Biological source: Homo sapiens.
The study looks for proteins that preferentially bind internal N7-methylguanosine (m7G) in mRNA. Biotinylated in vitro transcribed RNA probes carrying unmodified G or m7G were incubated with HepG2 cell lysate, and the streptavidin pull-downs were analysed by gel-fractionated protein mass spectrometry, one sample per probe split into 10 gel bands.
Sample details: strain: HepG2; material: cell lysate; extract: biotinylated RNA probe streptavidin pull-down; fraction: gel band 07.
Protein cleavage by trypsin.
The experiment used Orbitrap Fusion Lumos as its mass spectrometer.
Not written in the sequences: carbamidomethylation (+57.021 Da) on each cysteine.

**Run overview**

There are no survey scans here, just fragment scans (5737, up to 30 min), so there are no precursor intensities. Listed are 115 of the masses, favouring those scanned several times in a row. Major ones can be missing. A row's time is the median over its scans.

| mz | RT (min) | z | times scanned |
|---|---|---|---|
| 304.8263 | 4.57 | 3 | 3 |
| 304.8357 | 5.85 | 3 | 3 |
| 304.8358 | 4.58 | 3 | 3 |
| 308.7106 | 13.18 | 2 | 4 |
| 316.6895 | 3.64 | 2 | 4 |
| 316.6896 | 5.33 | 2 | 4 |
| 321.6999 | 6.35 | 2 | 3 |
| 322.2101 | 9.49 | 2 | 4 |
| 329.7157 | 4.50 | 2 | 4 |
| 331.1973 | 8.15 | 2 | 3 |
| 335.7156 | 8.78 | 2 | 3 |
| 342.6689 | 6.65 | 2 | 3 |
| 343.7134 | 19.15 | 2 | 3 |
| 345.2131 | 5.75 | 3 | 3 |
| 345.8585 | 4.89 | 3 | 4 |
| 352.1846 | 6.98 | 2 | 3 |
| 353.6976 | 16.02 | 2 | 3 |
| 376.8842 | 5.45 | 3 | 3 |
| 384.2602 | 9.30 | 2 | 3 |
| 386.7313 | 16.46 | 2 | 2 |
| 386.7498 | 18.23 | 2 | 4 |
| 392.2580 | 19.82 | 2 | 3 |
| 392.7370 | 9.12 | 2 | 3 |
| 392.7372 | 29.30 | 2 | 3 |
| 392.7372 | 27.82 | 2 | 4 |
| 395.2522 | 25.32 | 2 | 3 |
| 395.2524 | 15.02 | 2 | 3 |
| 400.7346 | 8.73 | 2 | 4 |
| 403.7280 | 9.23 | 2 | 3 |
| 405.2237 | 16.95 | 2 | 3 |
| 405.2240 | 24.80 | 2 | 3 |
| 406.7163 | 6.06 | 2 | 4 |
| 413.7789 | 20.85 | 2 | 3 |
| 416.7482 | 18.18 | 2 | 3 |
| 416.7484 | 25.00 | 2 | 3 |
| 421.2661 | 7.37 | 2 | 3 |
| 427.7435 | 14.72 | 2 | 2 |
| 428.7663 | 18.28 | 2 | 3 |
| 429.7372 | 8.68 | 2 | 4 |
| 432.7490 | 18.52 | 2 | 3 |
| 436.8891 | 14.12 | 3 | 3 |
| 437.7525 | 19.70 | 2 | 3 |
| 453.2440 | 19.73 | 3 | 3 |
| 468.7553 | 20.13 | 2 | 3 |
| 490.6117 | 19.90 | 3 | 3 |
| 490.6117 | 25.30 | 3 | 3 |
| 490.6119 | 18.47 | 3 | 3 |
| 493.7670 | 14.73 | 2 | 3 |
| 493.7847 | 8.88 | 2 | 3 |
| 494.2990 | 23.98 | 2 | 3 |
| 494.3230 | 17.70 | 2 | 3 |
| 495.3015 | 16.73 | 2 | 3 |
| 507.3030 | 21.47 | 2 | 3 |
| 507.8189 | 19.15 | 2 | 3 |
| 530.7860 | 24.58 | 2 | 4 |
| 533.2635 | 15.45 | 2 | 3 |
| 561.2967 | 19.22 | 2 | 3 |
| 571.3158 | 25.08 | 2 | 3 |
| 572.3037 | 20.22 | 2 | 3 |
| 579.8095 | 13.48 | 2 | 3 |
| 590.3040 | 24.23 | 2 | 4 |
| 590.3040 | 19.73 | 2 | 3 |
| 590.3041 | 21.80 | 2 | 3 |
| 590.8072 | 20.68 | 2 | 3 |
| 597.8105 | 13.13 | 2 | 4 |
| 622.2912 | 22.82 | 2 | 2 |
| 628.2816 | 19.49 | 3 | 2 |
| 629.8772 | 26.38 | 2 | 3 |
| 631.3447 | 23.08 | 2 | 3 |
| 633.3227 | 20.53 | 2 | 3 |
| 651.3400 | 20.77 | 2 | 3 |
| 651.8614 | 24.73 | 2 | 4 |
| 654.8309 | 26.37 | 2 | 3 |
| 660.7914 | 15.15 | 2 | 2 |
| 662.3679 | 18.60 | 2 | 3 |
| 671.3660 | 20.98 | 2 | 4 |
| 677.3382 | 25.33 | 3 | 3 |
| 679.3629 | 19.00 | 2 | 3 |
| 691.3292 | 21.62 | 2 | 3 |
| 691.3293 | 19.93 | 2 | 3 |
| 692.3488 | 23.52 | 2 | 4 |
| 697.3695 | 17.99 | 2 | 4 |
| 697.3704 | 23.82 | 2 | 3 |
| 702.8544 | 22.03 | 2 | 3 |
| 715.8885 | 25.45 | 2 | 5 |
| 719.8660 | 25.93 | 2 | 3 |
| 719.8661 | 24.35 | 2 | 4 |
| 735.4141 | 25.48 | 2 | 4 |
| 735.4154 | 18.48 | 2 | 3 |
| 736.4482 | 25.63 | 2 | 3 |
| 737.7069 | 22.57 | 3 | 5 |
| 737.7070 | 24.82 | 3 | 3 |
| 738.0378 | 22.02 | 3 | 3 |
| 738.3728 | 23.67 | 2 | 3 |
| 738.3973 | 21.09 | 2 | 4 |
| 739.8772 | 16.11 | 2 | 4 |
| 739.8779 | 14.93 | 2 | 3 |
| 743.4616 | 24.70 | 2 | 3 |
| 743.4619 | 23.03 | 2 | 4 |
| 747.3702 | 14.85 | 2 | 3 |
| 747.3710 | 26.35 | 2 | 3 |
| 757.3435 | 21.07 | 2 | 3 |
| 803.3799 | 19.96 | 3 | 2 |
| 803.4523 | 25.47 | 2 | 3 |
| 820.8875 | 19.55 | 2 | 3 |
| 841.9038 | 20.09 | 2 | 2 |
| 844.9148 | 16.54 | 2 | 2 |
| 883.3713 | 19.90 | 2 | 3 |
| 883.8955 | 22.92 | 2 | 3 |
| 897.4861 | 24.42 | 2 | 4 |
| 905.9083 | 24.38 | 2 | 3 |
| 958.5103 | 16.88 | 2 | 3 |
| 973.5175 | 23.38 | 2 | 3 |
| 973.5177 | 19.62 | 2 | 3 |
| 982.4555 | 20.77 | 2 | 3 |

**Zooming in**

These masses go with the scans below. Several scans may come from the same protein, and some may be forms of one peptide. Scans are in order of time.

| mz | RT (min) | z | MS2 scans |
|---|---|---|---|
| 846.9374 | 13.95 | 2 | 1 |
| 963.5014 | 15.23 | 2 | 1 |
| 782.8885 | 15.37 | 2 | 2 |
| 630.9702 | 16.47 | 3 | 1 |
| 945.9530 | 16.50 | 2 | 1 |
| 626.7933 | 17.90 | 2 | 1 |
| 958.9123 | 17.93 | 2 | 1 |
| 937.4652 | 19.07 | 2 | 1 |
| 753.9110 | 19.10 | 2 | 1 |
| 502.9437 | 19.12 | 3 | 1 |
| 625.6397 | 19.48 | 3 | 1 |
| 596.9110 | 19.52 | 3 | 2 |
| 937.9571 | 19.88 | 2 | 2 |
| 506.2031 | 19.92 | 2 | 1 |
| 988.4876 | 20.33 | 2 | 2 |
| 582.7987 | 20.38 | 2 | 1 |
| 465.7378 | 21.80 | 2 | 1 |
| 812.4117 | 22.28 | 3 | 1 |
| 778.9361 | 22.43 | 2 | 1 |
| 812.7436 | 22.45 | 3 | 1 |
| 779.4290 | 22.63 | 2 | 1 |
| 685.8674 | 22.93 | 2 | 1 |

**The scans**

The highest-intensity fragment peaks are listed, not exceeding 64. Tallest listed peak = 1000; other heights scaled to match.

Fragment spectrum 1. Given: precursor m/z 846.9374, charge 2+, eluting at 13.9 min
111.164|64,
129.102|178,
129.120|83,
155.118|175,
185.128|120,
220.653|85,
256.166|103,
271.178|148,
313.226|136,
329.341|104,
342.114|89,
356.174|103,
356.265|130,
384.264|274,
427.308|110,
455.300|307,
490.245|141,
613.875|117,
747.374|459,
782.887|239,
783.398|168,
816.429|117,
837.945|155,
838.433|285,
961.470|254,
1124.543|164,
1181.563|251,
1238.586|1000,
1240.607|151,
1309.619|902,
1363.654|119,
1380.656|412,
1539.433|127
Fragment matches: [(1238.586, "y11"), (1309.619, "y12"), (747.374, "y6"), (1380.656, "y13"), (455.300, "b5"), (838.433, "parent-NH3^2+"), (384.264, "b4"), (961.470, "y8"), (1181.563, "y10"), (782.887, "y15^2+"), (1124.543, "y9"), (837.945, "parent-H2O^2+"), (490.245, "y4"), (313.226, "b3"), (356.265, "a4"), (185.128, "internal AL"), (1363.654, "y13-NH3"), (427.308, "a5"), (256.166, "internal ALA")]
Best match: KALAAGGYDVEKNNSR
Conf.: 99%
Source protein: Histone H1.5 (H1-5, P16401)

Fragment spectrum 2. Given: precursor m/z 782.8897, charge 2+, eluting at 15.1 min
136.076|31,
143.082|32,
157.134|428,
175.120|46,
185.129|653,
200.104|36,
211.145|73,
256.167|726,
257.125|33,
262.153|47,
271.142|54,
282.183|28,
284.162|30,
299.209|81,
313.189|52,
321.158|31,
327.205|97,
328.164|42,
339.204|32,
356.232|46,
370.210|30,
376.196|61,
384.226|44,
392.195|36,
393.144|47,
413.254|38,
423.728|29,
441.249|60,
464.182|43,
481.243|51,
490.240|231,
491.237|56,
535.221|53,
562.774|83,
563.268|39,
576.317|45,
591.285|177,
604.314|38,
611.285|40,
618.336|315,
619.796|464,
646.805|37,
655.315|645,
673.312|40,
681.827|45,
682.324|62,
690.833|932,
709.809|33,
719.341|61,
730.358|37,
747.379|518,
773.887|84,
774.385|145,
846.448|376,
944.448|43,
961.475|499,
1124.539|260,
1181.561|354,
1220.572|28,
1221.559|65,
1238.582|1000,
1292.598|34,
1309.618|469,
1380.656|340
Against scan 1, this peptide measures about 128.10 Da lighter. The peaks in common include scan 1's y4, y6, y8, y9, y10, y11, y12 and y13. Moved by the same mass: scan 1's b3 to 185.129 (b2 here), b4 to 256.167 (b3 here), b5 to 327.205 (b4 here).
Fragment matches: [(1238.582, "y11"), (690.833, "y13^2+"), (256.167, "b3"), (185.129, "b2"), (655.315, "y12^2+"), (747.379, "y6"), (961.475, "y8"), (1309.618, "y12"), (619.796, "y11^2+"), (157.134, "a2"), (846.448, "y7"), (1181.561, "y10"), (1380.656, "y13"), (618.336, "y5"), (1124.539, "y9"), (490.240, "y4"), (591.285, "y10^2+"), (774.385, "parent-NH3^2+"), (327.205, "b4"), (773.887, "parent-H2O^2+"), (562.774, "y9^2+"), (299.209, "a4"), (1221.559, "y11-NH3"), (682.324, "y13-NH3^2+"), (376.196, "y3"), (719.341, "b8"), (441.249, "b6"), (313.189, "internal LAAG"), (481.243, "y8^2+"), (393.144, "internal GGYD"), (262.153, "y2"), (175.120, "y1"), (356.232, "a5"), (681.827, "y13-H2O^2+"), (576.317, "a7"), (384.226, "b5"), (944.448, "y8-NH3"), (611.285, "y11-NH3^2+"), (413.254, "a6"), (604.314, "b7"), (646.805, "y12-NH3^2+"), (730.358, "y6-NH3"), (200.104, "internal AAG"), (1292.598, "y12-NH3"), (257.125, "internal AAGG"), (143.082, "internal AA"), (136.076, "imm Y"), (423.728, "y7^2+"), (1220.572, "y11-H2O")]
Best match: ALAAGGYDVEKNNSR
Conf.: 99%
Source protein: Histone H1.5 (H1-5, P16401)

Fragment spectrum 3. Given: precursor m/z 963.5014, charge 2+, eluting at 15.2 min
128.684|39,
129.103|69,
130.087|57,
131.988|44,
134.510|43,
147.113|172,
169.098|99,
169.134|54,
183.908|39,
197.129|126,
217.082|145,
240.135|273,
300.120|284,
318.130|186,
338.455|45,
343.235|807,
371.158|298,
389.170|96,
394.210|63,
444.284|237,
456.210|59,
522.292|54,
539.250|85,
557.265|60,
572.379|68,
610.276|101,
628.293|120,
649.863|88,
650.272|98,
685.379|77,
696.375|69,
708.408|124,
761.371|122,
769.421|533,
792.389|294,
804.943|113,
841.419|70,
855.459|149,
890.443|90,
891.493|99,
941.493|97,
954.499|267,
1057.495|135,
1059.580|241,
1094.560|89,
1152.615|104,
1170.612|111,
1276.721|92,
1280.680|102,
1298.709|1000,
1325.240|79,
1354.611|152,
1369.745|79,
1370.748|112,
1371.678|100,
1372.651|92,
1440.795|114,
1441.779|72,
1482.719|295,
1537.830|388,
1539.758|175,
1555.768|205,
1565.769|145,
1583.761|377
Fragment matches: [(1298.709, "y13"), (343.235, "y3"), (769.421, "y16^2+"), (1537.830, "y16"), (1583.761, "b17"), (371.158, "b4-H2O"), (1482.719, "b16"), (792.389, "b17^2+"), (300.120, "b3-H2O"), (240.135, "internal APA"), (954.499, "parent-H2O^2+"), (1059.580, "y10"), (444.284, "y4"), (1555.768, "a17"), (318.130, "b3"), (147.113, "y1"), (1354.611, "b15"), (855.459, "y18^2+"), (1565.769, "b17-H2O"), (217.082, "b2"), (197.129, "internal PV"), (628.293, "b7"), (1440.795, "y15"), (804.943, "y17^2+"), (1370.748, "y14 iso1"), (1280.680, "y13-H2O"), (610.276, "b7-H2O"), (169.098, "internal AP"), (891.493, "y8"), (389.170, "b4"), (890.443, "b19^2+"), (649.863, "y13^2+"), (539.250, "b6-H2O"), (1369.745, "y14"), (685.379, "y14^2+"), (129.103, "y1-H2O"), (572.379, "y5"), (557.265, "b6"), (130.087, "y1-NH3"), (169.134, "internal PV-CO")]
Best match: SETAPAAPAAPAPAEKTPVK with a sodium ion in place of a proton (+21.982 Da); the site is not settled
Conf.: 90%
Source protein: Histone H1.4 (H1-4, P10412)

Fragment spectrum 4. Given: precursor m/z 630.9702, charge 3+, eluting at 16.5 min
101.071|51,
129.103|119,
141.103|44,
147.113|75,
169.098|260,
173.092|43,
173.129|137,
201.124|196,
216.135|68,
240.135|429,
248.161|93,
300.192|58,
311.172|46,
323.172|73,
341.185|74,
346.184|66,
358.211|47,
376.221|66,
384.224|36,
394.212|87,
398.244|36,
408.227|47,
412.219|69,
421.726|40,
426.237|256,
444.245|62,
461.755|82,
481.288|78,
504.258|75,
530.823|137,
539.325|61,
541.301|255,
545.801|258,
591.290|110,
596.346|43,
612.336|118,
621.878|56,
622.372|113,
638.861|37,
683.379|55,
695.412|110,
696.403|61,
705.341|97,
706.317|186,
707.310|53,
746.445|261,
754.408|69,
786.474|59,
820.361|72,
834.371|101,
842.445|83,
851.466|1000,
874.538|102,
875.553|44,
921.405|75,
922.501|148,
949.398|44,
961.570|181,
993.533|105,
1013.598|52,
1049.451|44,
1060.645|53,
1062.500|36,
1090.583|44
Fragment matches: [(426.237, "b4"), (706.317, "y7"), (591.290, "y6"), (695.412, "b7"), (834.371, "y8"), (842.445, "b8"), (921.405, "y9"), (504.258, "y5"), (346.184, "y3"), (539.325, "b5"), (101.071, "imm Q"), (408.227, "b4-H2O"), (1049.451, "y10"), (596.346, "b6"), (398.244, "a4")]
Best match: TPQVIGVM(ox)QSQN(deam)SSAGNR
Conf.: 90%
Not ruled out: TPQVIGVM(ox)QSQ(deam)NSSAGNR [5%]
The peaks do not settle the modification site.
Source protein: Cleavage and polyadenylation specificity factor subunit 4 (CPSF4, O95639)

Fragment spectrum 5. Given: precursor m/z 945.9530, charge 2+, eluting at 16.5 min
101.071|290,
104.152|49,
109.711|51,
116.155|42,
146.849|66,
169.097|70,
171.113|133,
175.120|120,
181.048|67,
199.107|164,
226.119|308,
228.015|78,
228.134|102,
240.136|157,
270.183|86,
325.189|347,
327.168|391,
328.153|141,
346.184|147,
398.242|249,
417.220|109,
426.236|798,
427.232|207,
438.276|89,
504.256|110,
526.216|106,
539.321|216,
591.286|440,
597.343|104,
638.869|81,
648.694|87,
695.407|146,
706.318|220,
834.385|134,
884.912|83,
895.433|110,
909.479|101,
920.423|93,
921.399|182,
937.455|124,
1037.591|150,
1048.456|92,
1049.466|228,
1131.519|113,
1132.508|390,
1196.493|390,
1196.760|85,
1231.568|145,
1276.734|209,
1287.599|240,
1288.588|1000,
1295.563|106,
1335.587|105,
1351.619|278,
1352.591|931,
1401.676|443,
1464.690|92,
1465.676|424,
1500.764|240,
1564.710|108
The same neutral mass as scan 4, in a different charge state and at about the same time. The peaks in common include that scan's b7, y3, y5, y6, y7, y8, y9 and y10.
Fragment matches: [(1288.588, "y13-CH4SO"), (1352.591, "y13"), (426.236, "b4"), (1401.676, "y14-CH4SO"), (591.286, "y6"), (1465.676, "y14"), (327.168, "b3"), (1132.508, "y11-CH4SO"), (1196.493, "y11"), (325.189, "internal PQV"), (226.119, "internal PQ"), (101.071, "imm Q"), (398.242, "a4"), (1049.466, "y10"), (706.318, "y7"), (539.321, "b5"), (921.399, "y9"), (199.107, "b2"), (346.184, "y3"), (695.407, "b7"), (1231.568, "y12-CH4SO"), (834.385, "y8"), (171.113, "a2"), (937.455, "parent-NH3^2+"), (175.120, "y1"), (895.433, "y17^2+"), (504.256, "y5"), (417.220, "y4"), (1295.563, "y12"), (228.134, "internal QV"), (270.183, "internal VIG")]
Best match: TPQVIGVM(ox)QSQN(deam)SSAGNR
Conf.: 98%
Source protein: Cleavage and polyadenylation specificity factor subunit 4 (CPSF4, O95639)

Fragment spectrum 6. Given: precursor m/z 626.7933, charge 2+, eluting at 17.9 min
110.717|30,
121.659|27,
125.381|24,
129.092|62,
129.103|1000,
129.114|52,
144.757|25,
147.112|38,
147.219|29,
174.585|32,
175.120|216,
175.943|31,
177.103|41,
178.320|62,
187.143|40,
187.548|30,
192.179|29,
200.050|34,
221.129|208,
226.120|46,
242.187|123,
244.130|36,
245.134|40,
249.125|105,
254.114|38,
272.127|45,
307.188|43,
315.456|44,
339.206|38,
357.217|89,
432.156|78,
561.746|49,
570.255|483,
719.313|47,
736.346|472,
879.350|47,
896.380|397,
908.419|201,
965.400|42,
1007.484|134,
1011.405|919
Fragment matches: [(1011.405, "y7"), (570.255, "y8^2+"), (736.346, "y5"), (896.380, "y6"), (175.120, "y1"), (242.187, "b2"), (357.217, "b3"), (129.114, "imm R"), (561.746, "y8-NH3^2+"), (719.313, "y5-NH3"), (879.350, "y6-NH3"), (339.206, "b3-H2O"), (244.130, "internal KD")]
Best match: IKDCPWYDR
Conf.: 99%
Source protein: Cleavage and polyadenylation specificity factor subunit 4 (CPSF4, O95639)

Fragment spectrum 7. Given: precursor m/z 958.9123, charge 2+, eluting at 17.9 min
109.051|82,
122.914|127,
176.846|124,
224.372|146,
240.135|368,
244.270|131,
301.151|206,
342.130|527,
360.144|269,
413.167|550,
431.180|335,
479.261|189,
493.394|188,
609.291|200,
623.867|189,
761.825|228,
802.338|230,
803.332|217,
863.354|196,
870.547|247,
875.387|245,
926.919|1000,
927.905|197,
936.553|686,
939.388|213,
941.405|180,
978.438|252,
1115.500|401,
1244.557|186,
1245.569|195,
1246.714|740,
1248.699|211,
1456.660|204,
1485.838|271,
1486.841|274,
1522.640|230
Fragment matches: [(926.919, "parent-CH4SO^2+"), (1115.500, "b9"), (978.438, "b8"), (802.338, "y6"), (1522.640, "b12"), (761.825, "b12^2+"), (939.388, "y7"), (301.151, "b3"), (609.291, "y5-CH4SO"), (1245.569, "b10 iso1"), (1244.557, "b10")]
Best match: KGDQCEFLHEYDM(ox)TK
Conf.: 90%
Source protein: Cleavage and polyadenylation specificity factor subunit 4 (CPSF4, O95639)

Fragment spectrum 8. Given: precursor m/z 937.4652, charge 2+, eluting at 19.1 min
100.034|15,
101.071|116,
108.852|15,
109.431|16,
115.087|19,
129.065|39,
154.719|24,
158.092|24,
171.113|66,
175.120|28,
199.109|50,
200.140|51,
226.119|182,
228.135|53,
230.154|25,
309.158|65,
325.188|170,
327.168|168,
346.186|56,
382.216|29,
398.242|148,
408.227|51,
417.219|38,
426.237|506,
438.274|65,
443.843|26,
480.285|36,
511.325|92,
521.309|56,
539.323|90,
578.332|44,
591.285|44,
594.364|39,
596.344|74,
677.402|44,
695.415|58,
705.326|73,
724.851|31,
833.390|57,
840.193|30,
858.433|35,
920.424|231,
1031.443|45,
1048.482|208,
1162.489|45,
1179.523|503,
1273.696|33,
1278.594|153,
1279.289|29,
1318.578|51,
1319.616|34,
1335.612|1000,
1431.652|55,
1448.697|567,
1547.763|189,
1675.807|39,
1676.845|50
Compared with scan 4, this peptide measures about 16.97 Da lighter. Shared peaks include scan 4's b4, b5, b6, b7, y3 and y6.
Fragment matches: [(1335.612, "y13"), (1448.697, "y14"), (426.237, "b4"), (1179.523, "y11"), (920.424, "y9"), (1048.482, "y10"), (1547.763, "y15"), (226.119, "internal PQ"), (325.188, "internal PQV"), (327.168, "b3"), (1278.594, "y12"), (398.242, "a4"), (101.071, "imm Q"), (511.325, "a5"), (539.323, "b5"), (596.344, "b6"), (705.326, "y7"), (171.113, "a2"), (438.274, "internal PQVI"), (309.158, "b3-H2O"), (695.415, "b7"), (833.390, "y8"), (521.309, "b5-H2O"), (346.186, "y3"), (228.135, "internal QV"), (408.227, "b4-H2O"), (1318.578, "y13-NH3"), (200.140, "internal QV-CO"), (199.109, "b2"), (1162.489, "y11-NH3"), (1031.443, "y10-NH3"), (578.332, "b6-H2O"), (591.285, "y6"), (677.402, "b7-H2O"), (1675.807, "y16"), (129.065, "internal AG"), (594.364, "internal PQVIGV"), (417.219, "y4"), (724.851, "y14^2+"), (175.120, "y1"), (158.092, "y1-NH3")]
Best match: TPQVIGVMQSQNSSAGNR
Conf.: 99%
Source protein: Cleavage and polyadenylation specificity factor subunit 4 (CPSF4, O95639)

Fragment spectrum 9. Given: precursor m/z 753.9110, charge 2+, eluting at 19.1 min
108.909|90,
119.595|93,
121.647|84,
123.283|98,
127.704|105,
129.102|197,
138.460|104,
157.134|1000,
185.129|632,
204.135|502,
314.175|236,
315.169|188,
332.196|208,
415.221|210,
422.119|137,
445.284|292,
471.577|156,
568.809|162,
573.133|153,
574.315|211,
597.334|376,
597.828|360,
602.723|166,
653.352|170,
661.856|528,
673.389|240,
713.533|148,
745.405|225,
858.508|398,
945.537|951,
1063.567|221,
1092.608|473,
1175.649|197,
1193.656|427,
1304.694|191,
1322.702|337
Fragment matches: [(157.134, "a2"), (945.537, "y9"), (185.129, "b2"), (661.856, "y12^2+"), (204.135, "y2"), (1092.608, "y10"), (1193.656, "y11"), (858.508, "y8"), (597.334, "y11^2+"), (1322.702, "y12"), (445.284, "y4"), (673.389, "y6"), (314.175, "b3"), (745.405, "parent-NH3^2+"), (574.315, "y5"), (415.221, "b4"), (332.196, "y3"), (1175.649, "b11"), (129.102, "y1-H2O"), (1304.694, "y12-H2O"), (315.169, "y3-NH3"), (653.352, "y12-NH3^2+")]
Best match: AIETFSGKVELQGK
Conf.: 99%
Source protein: Insulin-like growth factor 2 mRNA-binding protein 1 (IGF2BP1, Q9NZI8)

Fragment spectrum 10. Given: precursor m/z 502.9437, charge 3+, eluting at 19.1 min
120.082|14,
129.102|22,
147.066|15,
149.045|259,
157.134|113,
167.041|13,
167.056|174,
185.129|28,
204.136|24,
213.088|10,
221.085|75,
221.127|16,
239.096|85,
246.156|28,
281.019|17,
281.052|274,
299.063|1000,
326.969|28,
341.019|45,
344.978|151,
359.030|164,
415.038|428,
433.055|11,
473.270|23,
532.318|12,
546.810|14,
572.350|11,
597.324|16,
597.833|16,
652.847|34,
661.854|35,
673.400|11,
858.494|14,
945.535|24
The same neutral mass as scan 9, in a different charge state and at about the same time. The peaks in common include scan 9's b2, y2, y6, y8, y9, y11^2+ and y12^2+.
Fragment matches: [(157.134, "a2"), (661.854, "y12^2+"), (652.847, "y12-H2O^2+"), (185.129, "b2"), (204.136, "y2"), (945.535, "y9"), (473.270, "y9^2+"), (129.102, "y1-H2O"), (597.324, "y11^2+"), (858.494, "y8"), (546.810, "y10^2+"), (120.082, "imm F"), (673.400, "y6")]
Best match: AIETFSGKVELQGK
Conf.: 90%
Source protein: Insulin-like growth factor 2 mRNA-binding protein 1 (IGF2BP1, Q9NZI8)

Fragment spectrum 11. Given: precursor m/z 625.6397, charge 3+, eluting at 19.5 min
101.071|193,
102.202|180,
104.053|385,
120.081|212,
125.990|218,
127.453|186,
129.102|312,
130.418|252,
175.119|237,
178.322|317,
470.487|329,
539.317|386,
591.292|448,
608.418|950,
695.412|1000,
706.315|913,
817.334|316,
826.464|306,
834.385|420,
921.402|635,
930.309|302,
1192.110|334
Against scan 8, the neutral mass is about 0.98 Da heavier. Shared peaks include scan 8's b5, b7, y1 and y6. Shifted by that mass: scan 8's y7 to 706.315, y8 to 834.385, y9 to 921.402.
Fragment matches: [(695.412, "b7"), (706.315, "y7"), (921.402, "y9"), (591.292, "y6"), (834.385, "y8"), (539.317, "b5"), (104.053, "imm M"), (817.334, "y8-NH3"), (826.464, "b8"), (175.119, "y1"), (101.071, "imm Q")]
Best match: TPQVIGVMQSQN(deam)SSAGNR
Conf.: 85%
Source protein: Cleavage and polyadenylation specificity factor subunit 4 (CPSF4, O95639)

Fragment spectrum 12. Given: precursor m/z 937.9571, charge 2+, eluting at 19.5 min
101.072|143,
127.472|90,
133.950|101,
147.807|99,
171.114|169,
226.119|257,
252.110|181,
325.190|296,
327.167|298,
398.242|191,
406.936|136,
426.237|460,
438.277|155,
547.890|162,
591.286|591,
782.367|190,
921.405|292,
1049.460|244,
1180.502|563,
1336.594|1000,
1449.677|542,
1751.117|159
Against scan 8, the neutral mass is about 0.98 Da heavier. The peaks in common include that scan's b3, b4 and y6. Moved by the same mass: that scan's y9 to 921.405, y10 to 1049.460, y11 to 1180.502, y13 to 1336.594, y14 to 1449.677.
Fragment matches: [(1336.594, "y13"), (591.286, "y6"), (1180.502, "y11"), (1449.677, "y14"), (426.237, "b4"), (327.167, "b3"), (325.190, "internal PQV"), (921.405, "y9"), (226.119, "internal PQ"), (1049.460, "y10"), (398.242, "a4"), (171.114, "a2"), (101.072, "imm Q")]
Best match: TPQVIGVMQSQN(deam)SSAGNR
Conf.: 80%
Not ruled out: TPQVIGVMQSQ(deam)NSSAGNR [5%]
The peaks do not settle the modification site.
Source protein: Cleavage and polyadenylation specificity factor subunit 4 (CPSF4, O95639)

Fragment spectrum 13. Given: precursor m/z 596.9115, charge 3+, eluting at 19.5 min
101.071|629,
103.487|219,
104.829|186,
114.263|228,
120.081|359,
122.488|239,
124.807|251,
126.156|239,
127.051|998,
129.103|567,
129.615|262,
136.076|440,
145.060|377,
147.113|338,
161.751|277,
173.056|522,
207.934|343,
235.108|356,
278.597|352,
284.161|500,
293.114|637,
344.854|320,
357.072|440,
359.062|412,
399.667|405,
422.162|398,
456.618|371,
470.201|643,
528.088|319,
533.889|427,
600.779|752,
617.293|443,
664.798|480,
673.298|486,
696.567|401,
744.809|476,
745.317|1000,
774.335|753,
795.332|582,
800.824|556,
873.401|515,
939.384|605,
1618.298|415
Fragment matches: [(470.201, "y7^2+"), (101.071, "imm Q"), (939.384, "y7"), (129.103, "y1-H2O"), (173.056, "b2"), (673.298, "y5"), (664.798, "y10^2+"), (744.809, "y11^2+"), (136.076, "imm Y"), (145.060, "a2"), (120.081, "imm F"), (147.113, "y1")]
Best match: GDQCEFLHEYDM(ox)TK
Conf.: 90%
Source protein: Cleavage and polyadenylation specificity factor subunit 4 (CPSF4, O95639)

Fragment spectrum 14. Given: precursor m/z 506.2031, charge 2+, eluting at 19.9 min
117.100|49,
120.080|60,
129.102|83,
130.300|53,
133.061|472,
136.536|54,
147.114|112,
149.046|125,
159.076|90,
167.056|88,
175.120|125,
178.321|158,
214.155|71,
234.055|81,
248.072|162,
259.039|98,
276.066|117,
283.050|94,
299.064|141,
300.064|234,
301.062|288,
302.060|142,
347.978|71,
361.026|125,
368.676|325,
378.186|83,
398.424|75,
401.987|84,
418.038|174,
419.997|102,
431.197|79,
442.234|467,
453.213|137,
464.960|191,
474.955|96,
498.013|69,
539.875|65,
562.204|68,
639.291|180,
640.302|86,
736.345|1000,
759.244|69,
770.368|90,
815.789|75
Fragment matches: [(736.345, "y5"), (368.676, "y5^2+"), (639.291, "y4"), (248.072, "a2"), (453.213, "y3"), (175.120, "y1"), (276.066, "b2")]
Best match: DCPWYDR
Conf.: 60%
Source protein: Cleavage and polyadenylation specificity factor subunit 4 (CPSF4, O95639), if the peptide is right

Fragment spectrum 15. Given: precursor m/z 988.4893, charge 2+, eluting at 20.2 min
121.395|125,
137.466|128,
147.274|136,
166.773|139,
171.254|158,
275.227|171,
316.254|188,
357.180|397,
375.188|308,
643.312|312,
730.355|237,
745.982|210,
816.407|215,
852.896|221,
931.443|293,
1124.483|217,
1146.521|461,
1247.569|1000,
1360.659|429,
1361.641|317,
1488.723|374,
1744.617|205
Fragment matches: [(1247.569, "y11"), (1146.521, "y10"), (1360.659, "y12"), (357.180, "b4-H2O"), (1488.723, "y13"), (643.312, "y5"), (375.188, "b4"), (931.443, "y8"), (730.355, "y6")]
Best match: SSSLIQLTSQNSSPN(deam)QQR
Conf.: 30%
Not ruled out: SSSLIQLTSQNSSPNQ(deam)QR [30%]; SSSLIQLTSQNSSPNQQ(deam)R [25%]
The peaks do not settle the modification site.
Source protein: Cleavage and polyadenylation specificity factor subunit 4 (CPSF4, O95639)

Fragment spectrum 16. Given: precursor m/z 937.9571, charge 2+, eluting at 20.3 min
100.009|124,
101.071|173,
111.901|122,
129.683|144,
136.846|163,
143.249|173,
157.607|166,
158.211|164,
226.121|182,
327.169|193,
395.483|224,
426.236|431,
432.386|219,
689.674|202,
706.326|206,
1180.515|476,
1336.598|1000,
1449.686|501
Fragment matches: [(1336.598, "y13"), (1449.686, "y14"), (1180.515, "y11"), (426.236, "b4"), (706.326, "y7"), (327.169, "b3"), (226.121, "internal PQ"), (101.071, "imm Q")]
Best match: TPQVIGVMQSQN(deam)SSAGNR
Conf.: 25%
Not ruled out: TPQVIGVMQSQNSSAGN(deam)R [20%]; TPQVIGVMQSQ(deam)NSSAGNR [5%]
The peaks do not settle the modification site.
Source protein: Cleavage and polyadenylation specificity factor subunit 4 (CPSF4, O95639), if the peptide is right

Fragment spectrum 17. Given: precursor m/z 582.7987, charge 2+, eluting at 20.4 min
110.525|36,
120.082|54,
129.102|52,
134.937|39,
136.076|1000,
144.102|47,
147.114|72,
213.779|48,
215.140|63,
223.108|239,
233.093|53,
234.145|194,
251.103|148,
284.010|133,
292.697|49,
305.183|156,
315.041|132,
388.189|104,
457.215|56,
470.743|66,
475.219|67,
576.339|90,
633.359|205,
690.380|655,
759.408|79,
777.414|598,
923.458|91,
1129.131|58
Fragment matches: [(136.076, "imm Y"), (690.380, "y7"), (777.414, "y8"), (633.359, "y6"), (388.189, "b3"), (759.408, "y8-H2O"), (147.114, "y1"), (475.219, "b4"), (457.215, "b4-H2O"), (129.102, "y1-H2O")]
Best match: (pyro)-QYLSGQGTSLK
Conf.: 90%
Source protein: Signal-regulatory protein beta-2 (SIRPB2, Q5JXA9)

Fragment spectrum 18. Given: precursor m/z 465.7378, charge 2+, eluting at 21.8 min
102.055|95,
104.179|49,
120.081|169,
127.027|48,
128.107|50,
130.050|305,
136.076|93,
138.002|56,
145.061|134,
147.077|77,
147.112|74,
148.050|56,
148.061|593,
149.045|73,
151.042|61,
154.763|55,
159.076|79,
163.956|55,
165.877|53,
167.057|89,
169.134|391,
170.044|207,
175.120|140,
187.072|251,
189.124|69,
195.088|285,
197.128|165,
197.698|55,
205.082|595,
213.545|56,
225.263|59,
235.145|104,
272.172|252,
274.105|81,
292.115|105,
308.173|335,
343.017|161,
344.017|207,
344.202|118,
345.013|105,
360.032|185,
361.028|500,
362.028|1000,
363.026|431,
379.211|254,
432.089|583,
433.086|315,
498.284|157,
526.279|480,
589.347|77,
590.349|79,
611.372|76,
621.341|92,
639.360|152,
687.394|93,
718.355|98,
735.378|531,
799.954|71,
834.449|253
Fragment matches: [(205.082, "y2"), (148.061, "y1"), (526.279, "b5"), (308.173, "b3"), (130.050, "y1-H2O"), (195.088, "b2"), (379.211, "b4"), (187.072, "y2-H2O"), (120.081, "imm F"), (498.284, "a5"), (639.360, "b6"), (292.115, "y3"), (274.105, "y3-H2O"), (611.372, "a6")]
Best match: GHLAFLSGQ(deam)
Conf.: 99%
Source protein: Cleavage and polyadenylation specificity factor subunit 4 (CPSF4, O95639)

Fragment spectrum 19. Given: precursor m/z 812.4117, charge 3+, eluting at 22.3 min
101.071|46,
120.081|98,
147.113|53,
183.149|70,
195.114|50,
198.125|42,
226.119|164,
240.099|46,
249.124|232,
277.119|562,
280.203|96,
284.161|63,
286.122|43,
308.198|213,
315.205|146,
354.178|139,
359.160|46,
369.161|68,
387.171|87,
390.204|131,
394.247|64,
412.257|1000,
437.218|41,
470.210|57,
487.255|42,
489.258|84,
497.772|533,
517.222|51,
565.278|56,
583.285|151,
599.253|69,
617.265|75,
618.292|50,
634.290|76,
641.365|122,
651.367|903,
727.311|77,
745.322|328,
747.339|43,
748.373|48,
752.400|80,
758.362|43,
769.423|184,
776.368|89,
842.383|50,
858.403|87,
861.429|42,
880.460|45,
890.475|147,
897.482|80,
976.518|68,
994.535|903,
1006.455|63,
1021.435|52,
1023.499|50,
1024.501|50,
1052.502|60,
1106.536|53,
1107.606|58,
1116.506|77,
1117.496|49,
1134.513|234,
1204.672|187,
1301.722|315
Fragment matches: [(412.257, "y4"), (651.367, "y12^2+"), (994.535, "y9"), (277.119, "b2"), (497.772, "y9^2+"), (1301.722, "y12"), (1134.513, "b10"), (249.124, "a2"), (308.198, "internal PPL"), (1204.672, "y11"), (769.423, "y7"), (226.119, "internal QP"), (583.285, "internal PQQTQ"), (315.205, "y3"), (354.178, "internal PQQ"), (390.204, "b3"), (641.365, "y6"), (120.081, "imm F"), (776.368, "b7"), (387.171, "internal PMGT"), (489.258, "y9-NH3^2+"), (752.400, "y7-NH3"), (897.482, "y8"), (1116.506, "b10-H2O"), (617.265, "internal PMGTTE"), (976.518, "y9-H2O"), (394.247, "y4-H2O"), (1006.455, "b9"), (147.113, "y1"), (618.292, "b5"), (195.114, "internal PP"), (1117.496, "b10-NH3"), (748.373, "a7"), (359.160, "internal TEQ"), (101.071, "imm Q"), (880.460, "y8-NH3"), (286.122, "internal PMG"), (758.362, "b7-H2O"), (198.125, "internal QP-CO"), (487.255, "b4")]
Best match: FELPMGTTEQPPLPQQTQPPAK
Conf.: 99%
Source protein: Cleavage and polyadenylation specificity factor subunit 4 (CPSF4, O95639)

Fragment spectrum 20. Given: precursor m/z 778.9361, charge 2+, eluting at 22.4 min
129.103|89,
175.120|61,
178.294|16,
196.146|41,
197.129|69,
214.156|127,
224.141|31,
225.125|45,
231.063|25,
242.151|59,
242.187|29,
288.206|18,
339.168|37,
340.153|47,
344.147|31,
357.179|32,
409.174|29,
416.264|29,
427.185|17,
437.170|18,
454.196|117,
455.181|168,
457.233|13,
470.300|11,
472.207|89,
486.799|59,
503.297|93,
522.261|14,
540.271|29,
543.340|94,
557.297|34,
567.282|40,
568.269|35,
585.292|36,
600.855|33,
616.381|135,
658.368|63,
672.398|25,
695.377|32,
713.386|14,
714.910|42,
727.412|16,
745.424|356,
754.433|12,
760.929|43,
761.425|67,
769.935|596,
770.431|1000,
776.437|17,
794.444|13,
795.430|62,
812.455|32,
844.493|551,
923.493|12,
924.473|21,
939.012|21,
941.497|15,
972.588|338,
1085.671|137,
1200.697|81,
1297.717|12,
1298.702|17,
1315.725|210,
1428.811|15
Fragment matches: [(770.431, "parent-NH3^2+"), (769.935, "parent-H2O^2+"), (844.493, "y7"), (745.424, "y6"), (972.588, "y8"), (1315.725, "y11"), (455.181, "b4-NH3"), (1085.671, "y9"), (616.381, "y5"), (214.156, "a2"), (454.196, "b4-H2O"), (543.340, "y9^2+"), (503.297, "y4"), (472.207, "b4"), (1200.697, "y10"), (658.368, "y11^2+"), (795.430, "b7-NH3"), (175.120, "y1"), (242.151, "b2"), (486.799, "y8^2+"), (340.153, "b3-NH3"), (225.125, "b2-NH3"), (714.910, "y12^2+"), (567.282, "b5-H2O"), (339.168, "b3-H2O"), (585.292, "b5"), (568.269, "b5-NH3"), (557.297, "a5"), (600.855, "y10^2+"), (812.455, "b7"), (695.377, "b6-H2O"), (357.179, "b3"), (344.147, "internal LDD"), (224.141, "b2-H2O"), (242.187, "internal LK"), (416.264, "y3"), (231.063, "internal DD"), (924.473, "b8-NH3"), (288.206, "y2"), (1298.702, "y11-NH3"), (727.412, "y6-H2O"), (1428.811, "y12"), (941.497, "b8"), (713.386, "b6"), (457.233, "internal LDDL"), (794.444, "b7-H2O"), (1297.717, "y11-H2O"), (923.493, "b8-H2O"), (470.300, "internal LKVE")]
Best match: QLDDLKVELSQLR
Conf.: 99%
Source protein: Large ribosomal subunit protein uL29 (RPL35, P42766)

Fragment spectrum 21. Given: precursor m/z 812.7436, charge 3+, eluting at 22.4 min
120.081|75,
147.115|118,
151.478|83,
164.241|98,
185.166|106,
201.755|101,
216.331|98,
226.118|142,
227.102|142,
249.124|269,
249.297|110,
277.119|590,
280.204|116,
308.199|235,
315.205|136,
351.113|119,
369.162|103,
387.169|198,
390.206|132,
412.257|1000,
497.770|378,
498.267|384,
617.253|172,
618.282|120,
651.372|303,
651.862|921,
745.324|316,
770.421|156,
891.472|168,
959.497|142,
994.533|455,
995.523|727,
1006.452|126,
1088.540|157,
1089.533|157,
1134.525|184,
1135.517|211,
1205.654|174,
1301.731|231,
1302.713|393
Fragment matches: [(412.257, "y4"), (651.862, "y12^2+"), (995.523, "y9"), (277.119, "b2"), (1302.713, "y12"), (498.267, "y9^2+"), (249.124, "a2"), (308.199, "internal PPL"), (1134.525, "b10"), (1205.654, "y11"), (770.421, "y7"), (226.118, "internal QP"), (315.205, "y3"), (390.206, "b3"), (1006.452, "b9"), (147.115, "y1"), (120.081, "imm F")]
Best match: FELPMGTTEQPPLPQQ(deam)TQPPAK
Conf.: 45%
Not ruled out: FELPMGTTEQPPLPQQTQ(deam)PPAK [40%]; FELPMGTTEQPPLPQ(deam)QTQPPAK [5%]
The peaks do not settle the modification site.
Source protein: Cleavage and polyadenylation specificity factor subunit 4 (CPSF4, O95639)

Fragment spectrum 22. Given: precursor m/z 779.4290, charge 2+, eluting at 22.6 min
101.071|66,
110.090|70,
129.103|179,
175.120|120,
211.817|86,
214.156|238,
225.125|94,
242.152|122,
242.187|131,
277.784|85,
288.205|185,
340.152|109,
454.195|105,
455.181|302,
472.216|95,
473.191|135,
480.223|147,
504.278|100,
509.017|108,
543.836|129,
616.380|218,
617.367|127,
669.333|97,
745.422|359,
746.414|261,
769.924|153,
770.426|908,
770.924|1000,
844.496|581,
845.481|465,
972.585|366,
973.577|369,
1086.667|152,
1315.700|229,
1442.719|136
Compared with scan 20, the neutral mass is about 0.99 Da heavier. Shared peaks include that scan's b2, b4, y1 and y2. Moved by the same mass: scan 20's y4 to 504.278, y5 to 617.367, y6 to 746.414, y7 to 845.481, y8 to 973.577.
Fragment matches: [(770.924, "parent-NH3^2+"), (770.426, "parent-H2O^2+"), (845.481, "y7"), (973.577, "y8"), (455.181, "b4-NH3"), (746.414, "y6"), (214.156, "a2"), (288.205, "y2"), (1086.667, "y9"), (242.187, "internal LK"), (543.836, "y9^2+"), (617.367, "y5"), (242.152, "b2"), (175.120, "y1"), (340.152, "b3-NH3"), (454.195, "b4-H2O"), (504.278, "y4"), (472.216, "b4"), (225.125, "b2-NH3"), (101.071, "a1")]
Best match: QLDDLKVELSQ(deam)LR
Conf.: 98%
Source protein: Large ribosomal subunit protein uL29 (RPL35, P42766)

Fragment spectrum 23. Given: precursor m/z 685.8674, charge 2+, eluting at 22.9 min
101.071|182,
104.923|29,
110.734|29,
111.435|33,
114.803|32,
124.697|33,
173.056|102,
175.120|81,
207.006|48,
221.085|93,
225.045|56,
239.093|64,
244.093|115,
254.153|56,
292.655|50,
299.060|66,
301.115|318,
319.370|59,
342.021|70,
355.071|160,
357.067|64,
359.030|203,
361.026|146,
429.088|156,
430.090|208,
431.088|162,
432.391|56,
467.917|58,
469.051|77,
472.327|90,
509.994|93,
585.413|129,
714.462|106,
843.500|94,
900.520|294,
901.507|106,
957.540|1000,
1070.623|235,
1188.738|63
Fragment matches: [(957.540, "y9"), (301.115, "b3"), (900.520, "y8"), (1070.623, "y10"), (101.071, "imm Q"), (585.413, "y5"), (244.093, "internal DQ"), (714.462, "y6"), (173.056, "b2"), (843.500, "y7"), (472.327, "y4"), (175.120, "y1")]
Best match: GDQLGGEELALLR
Conf.: 99%
Source protein: Tumor necrosis factor alpha-induced protein 8-like protein 1 (TNFAIP8L1, Q8WVP5)

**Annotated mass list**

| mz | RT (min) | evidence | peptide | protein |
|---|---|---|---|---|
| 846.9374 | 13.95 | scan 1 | KALAAGGYDVEKNNSR | H1-5 |
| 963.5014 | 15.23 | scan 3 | SETAPAAPAAPAPAEKTPVK + a sodium ion in place of a proton (+21.982 Da) (site open) | H1-4 |
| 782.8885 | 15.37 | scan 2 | ALAAGGYDVEKNNSR | H1-5 |
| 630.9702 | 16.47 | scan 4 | TPQVIGVM(ox)QSQN(deam)SSAGNR (site uncertain) | CPSF4 |
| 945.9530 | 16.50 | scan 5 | TPQVIGVM(ox)QSQN(deam)SSAGNR | CPSF4 |
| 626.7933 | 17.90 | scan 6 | IKDCPWYDR | CPSF4 |
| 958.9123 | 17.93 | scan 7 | KGDQCEFLHEYDM(ox)TK | CPSF4 |
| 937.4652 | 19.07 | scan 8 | TPQVIGVMQSQNSSAGNR | CPSF4 |
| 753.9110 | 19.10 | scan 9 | AIETFSGKVELQGK | IGF2BP1 |
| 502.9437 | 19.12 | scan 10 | AIETFSGKVELQGK | IGF2BP1 |
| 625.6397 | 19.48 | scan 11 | TPQVIGVMQSQN(deam)SSAGNR | CPSF4 |
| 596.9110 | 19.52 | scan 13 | GDQCEFLHEYDM(ox)TK | CPSF4 |
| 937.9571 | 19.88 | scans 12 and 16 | TPQVIGVMQSQN(deam)SSAGNR (site uncertain) | CPSF4 |
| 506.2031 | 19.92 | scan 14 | DCPWYDR (uncertain) | CPSF4, if the peptide is right |
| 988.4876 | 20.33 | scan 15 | SSSLIQLTSQNSSPN(deam)QQR (site uncertain) | CPSF4 |
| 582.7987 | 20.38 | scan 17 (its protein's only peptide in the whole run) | (pyro)-QYLSGQGTSLK | SIRPB2 (rests on one peptide) |
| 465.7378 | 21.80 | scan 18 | GHLAFLSGQ(deam) | CPSF4 |
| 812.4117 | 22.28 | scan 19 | FELPMGTTEQPPLPQQTQPPAK | CPSF4 |
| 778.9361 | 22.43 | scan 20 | QLDDLKVELSQLR | RPL35 |
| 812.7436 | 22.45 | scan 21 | FELPMGTTEQPPLPQQ(deam)TQPPAK (site uncertain) | CPSF4 |
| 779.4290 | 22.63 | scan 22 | QLDDLKVELSQ(deam)LR | RPL35 |
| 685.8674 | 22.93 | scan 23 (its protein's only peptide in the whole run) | GDQLGGEELALLR | TNFAIP8L1 (rests on one peptide) |

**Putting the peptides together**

- Scans 1 and 2: 2 peptides of Histone H1.5 (H1-5, P16401). These scans cover residues 67-82 of its 226 residues.
- Scans 4, 5, 6, 7, 8, 11, 12, 13, 15, 18, 19 and 21: 7 peptides of Cleavage and polyadenylation specificity factor subunit 4 (CPSF4, O95639). These scans cover residues 78-92, 121-129, 169-190, 200-235 and 261-269 of its 269 residues. Scans 14 and 16 may belong here too.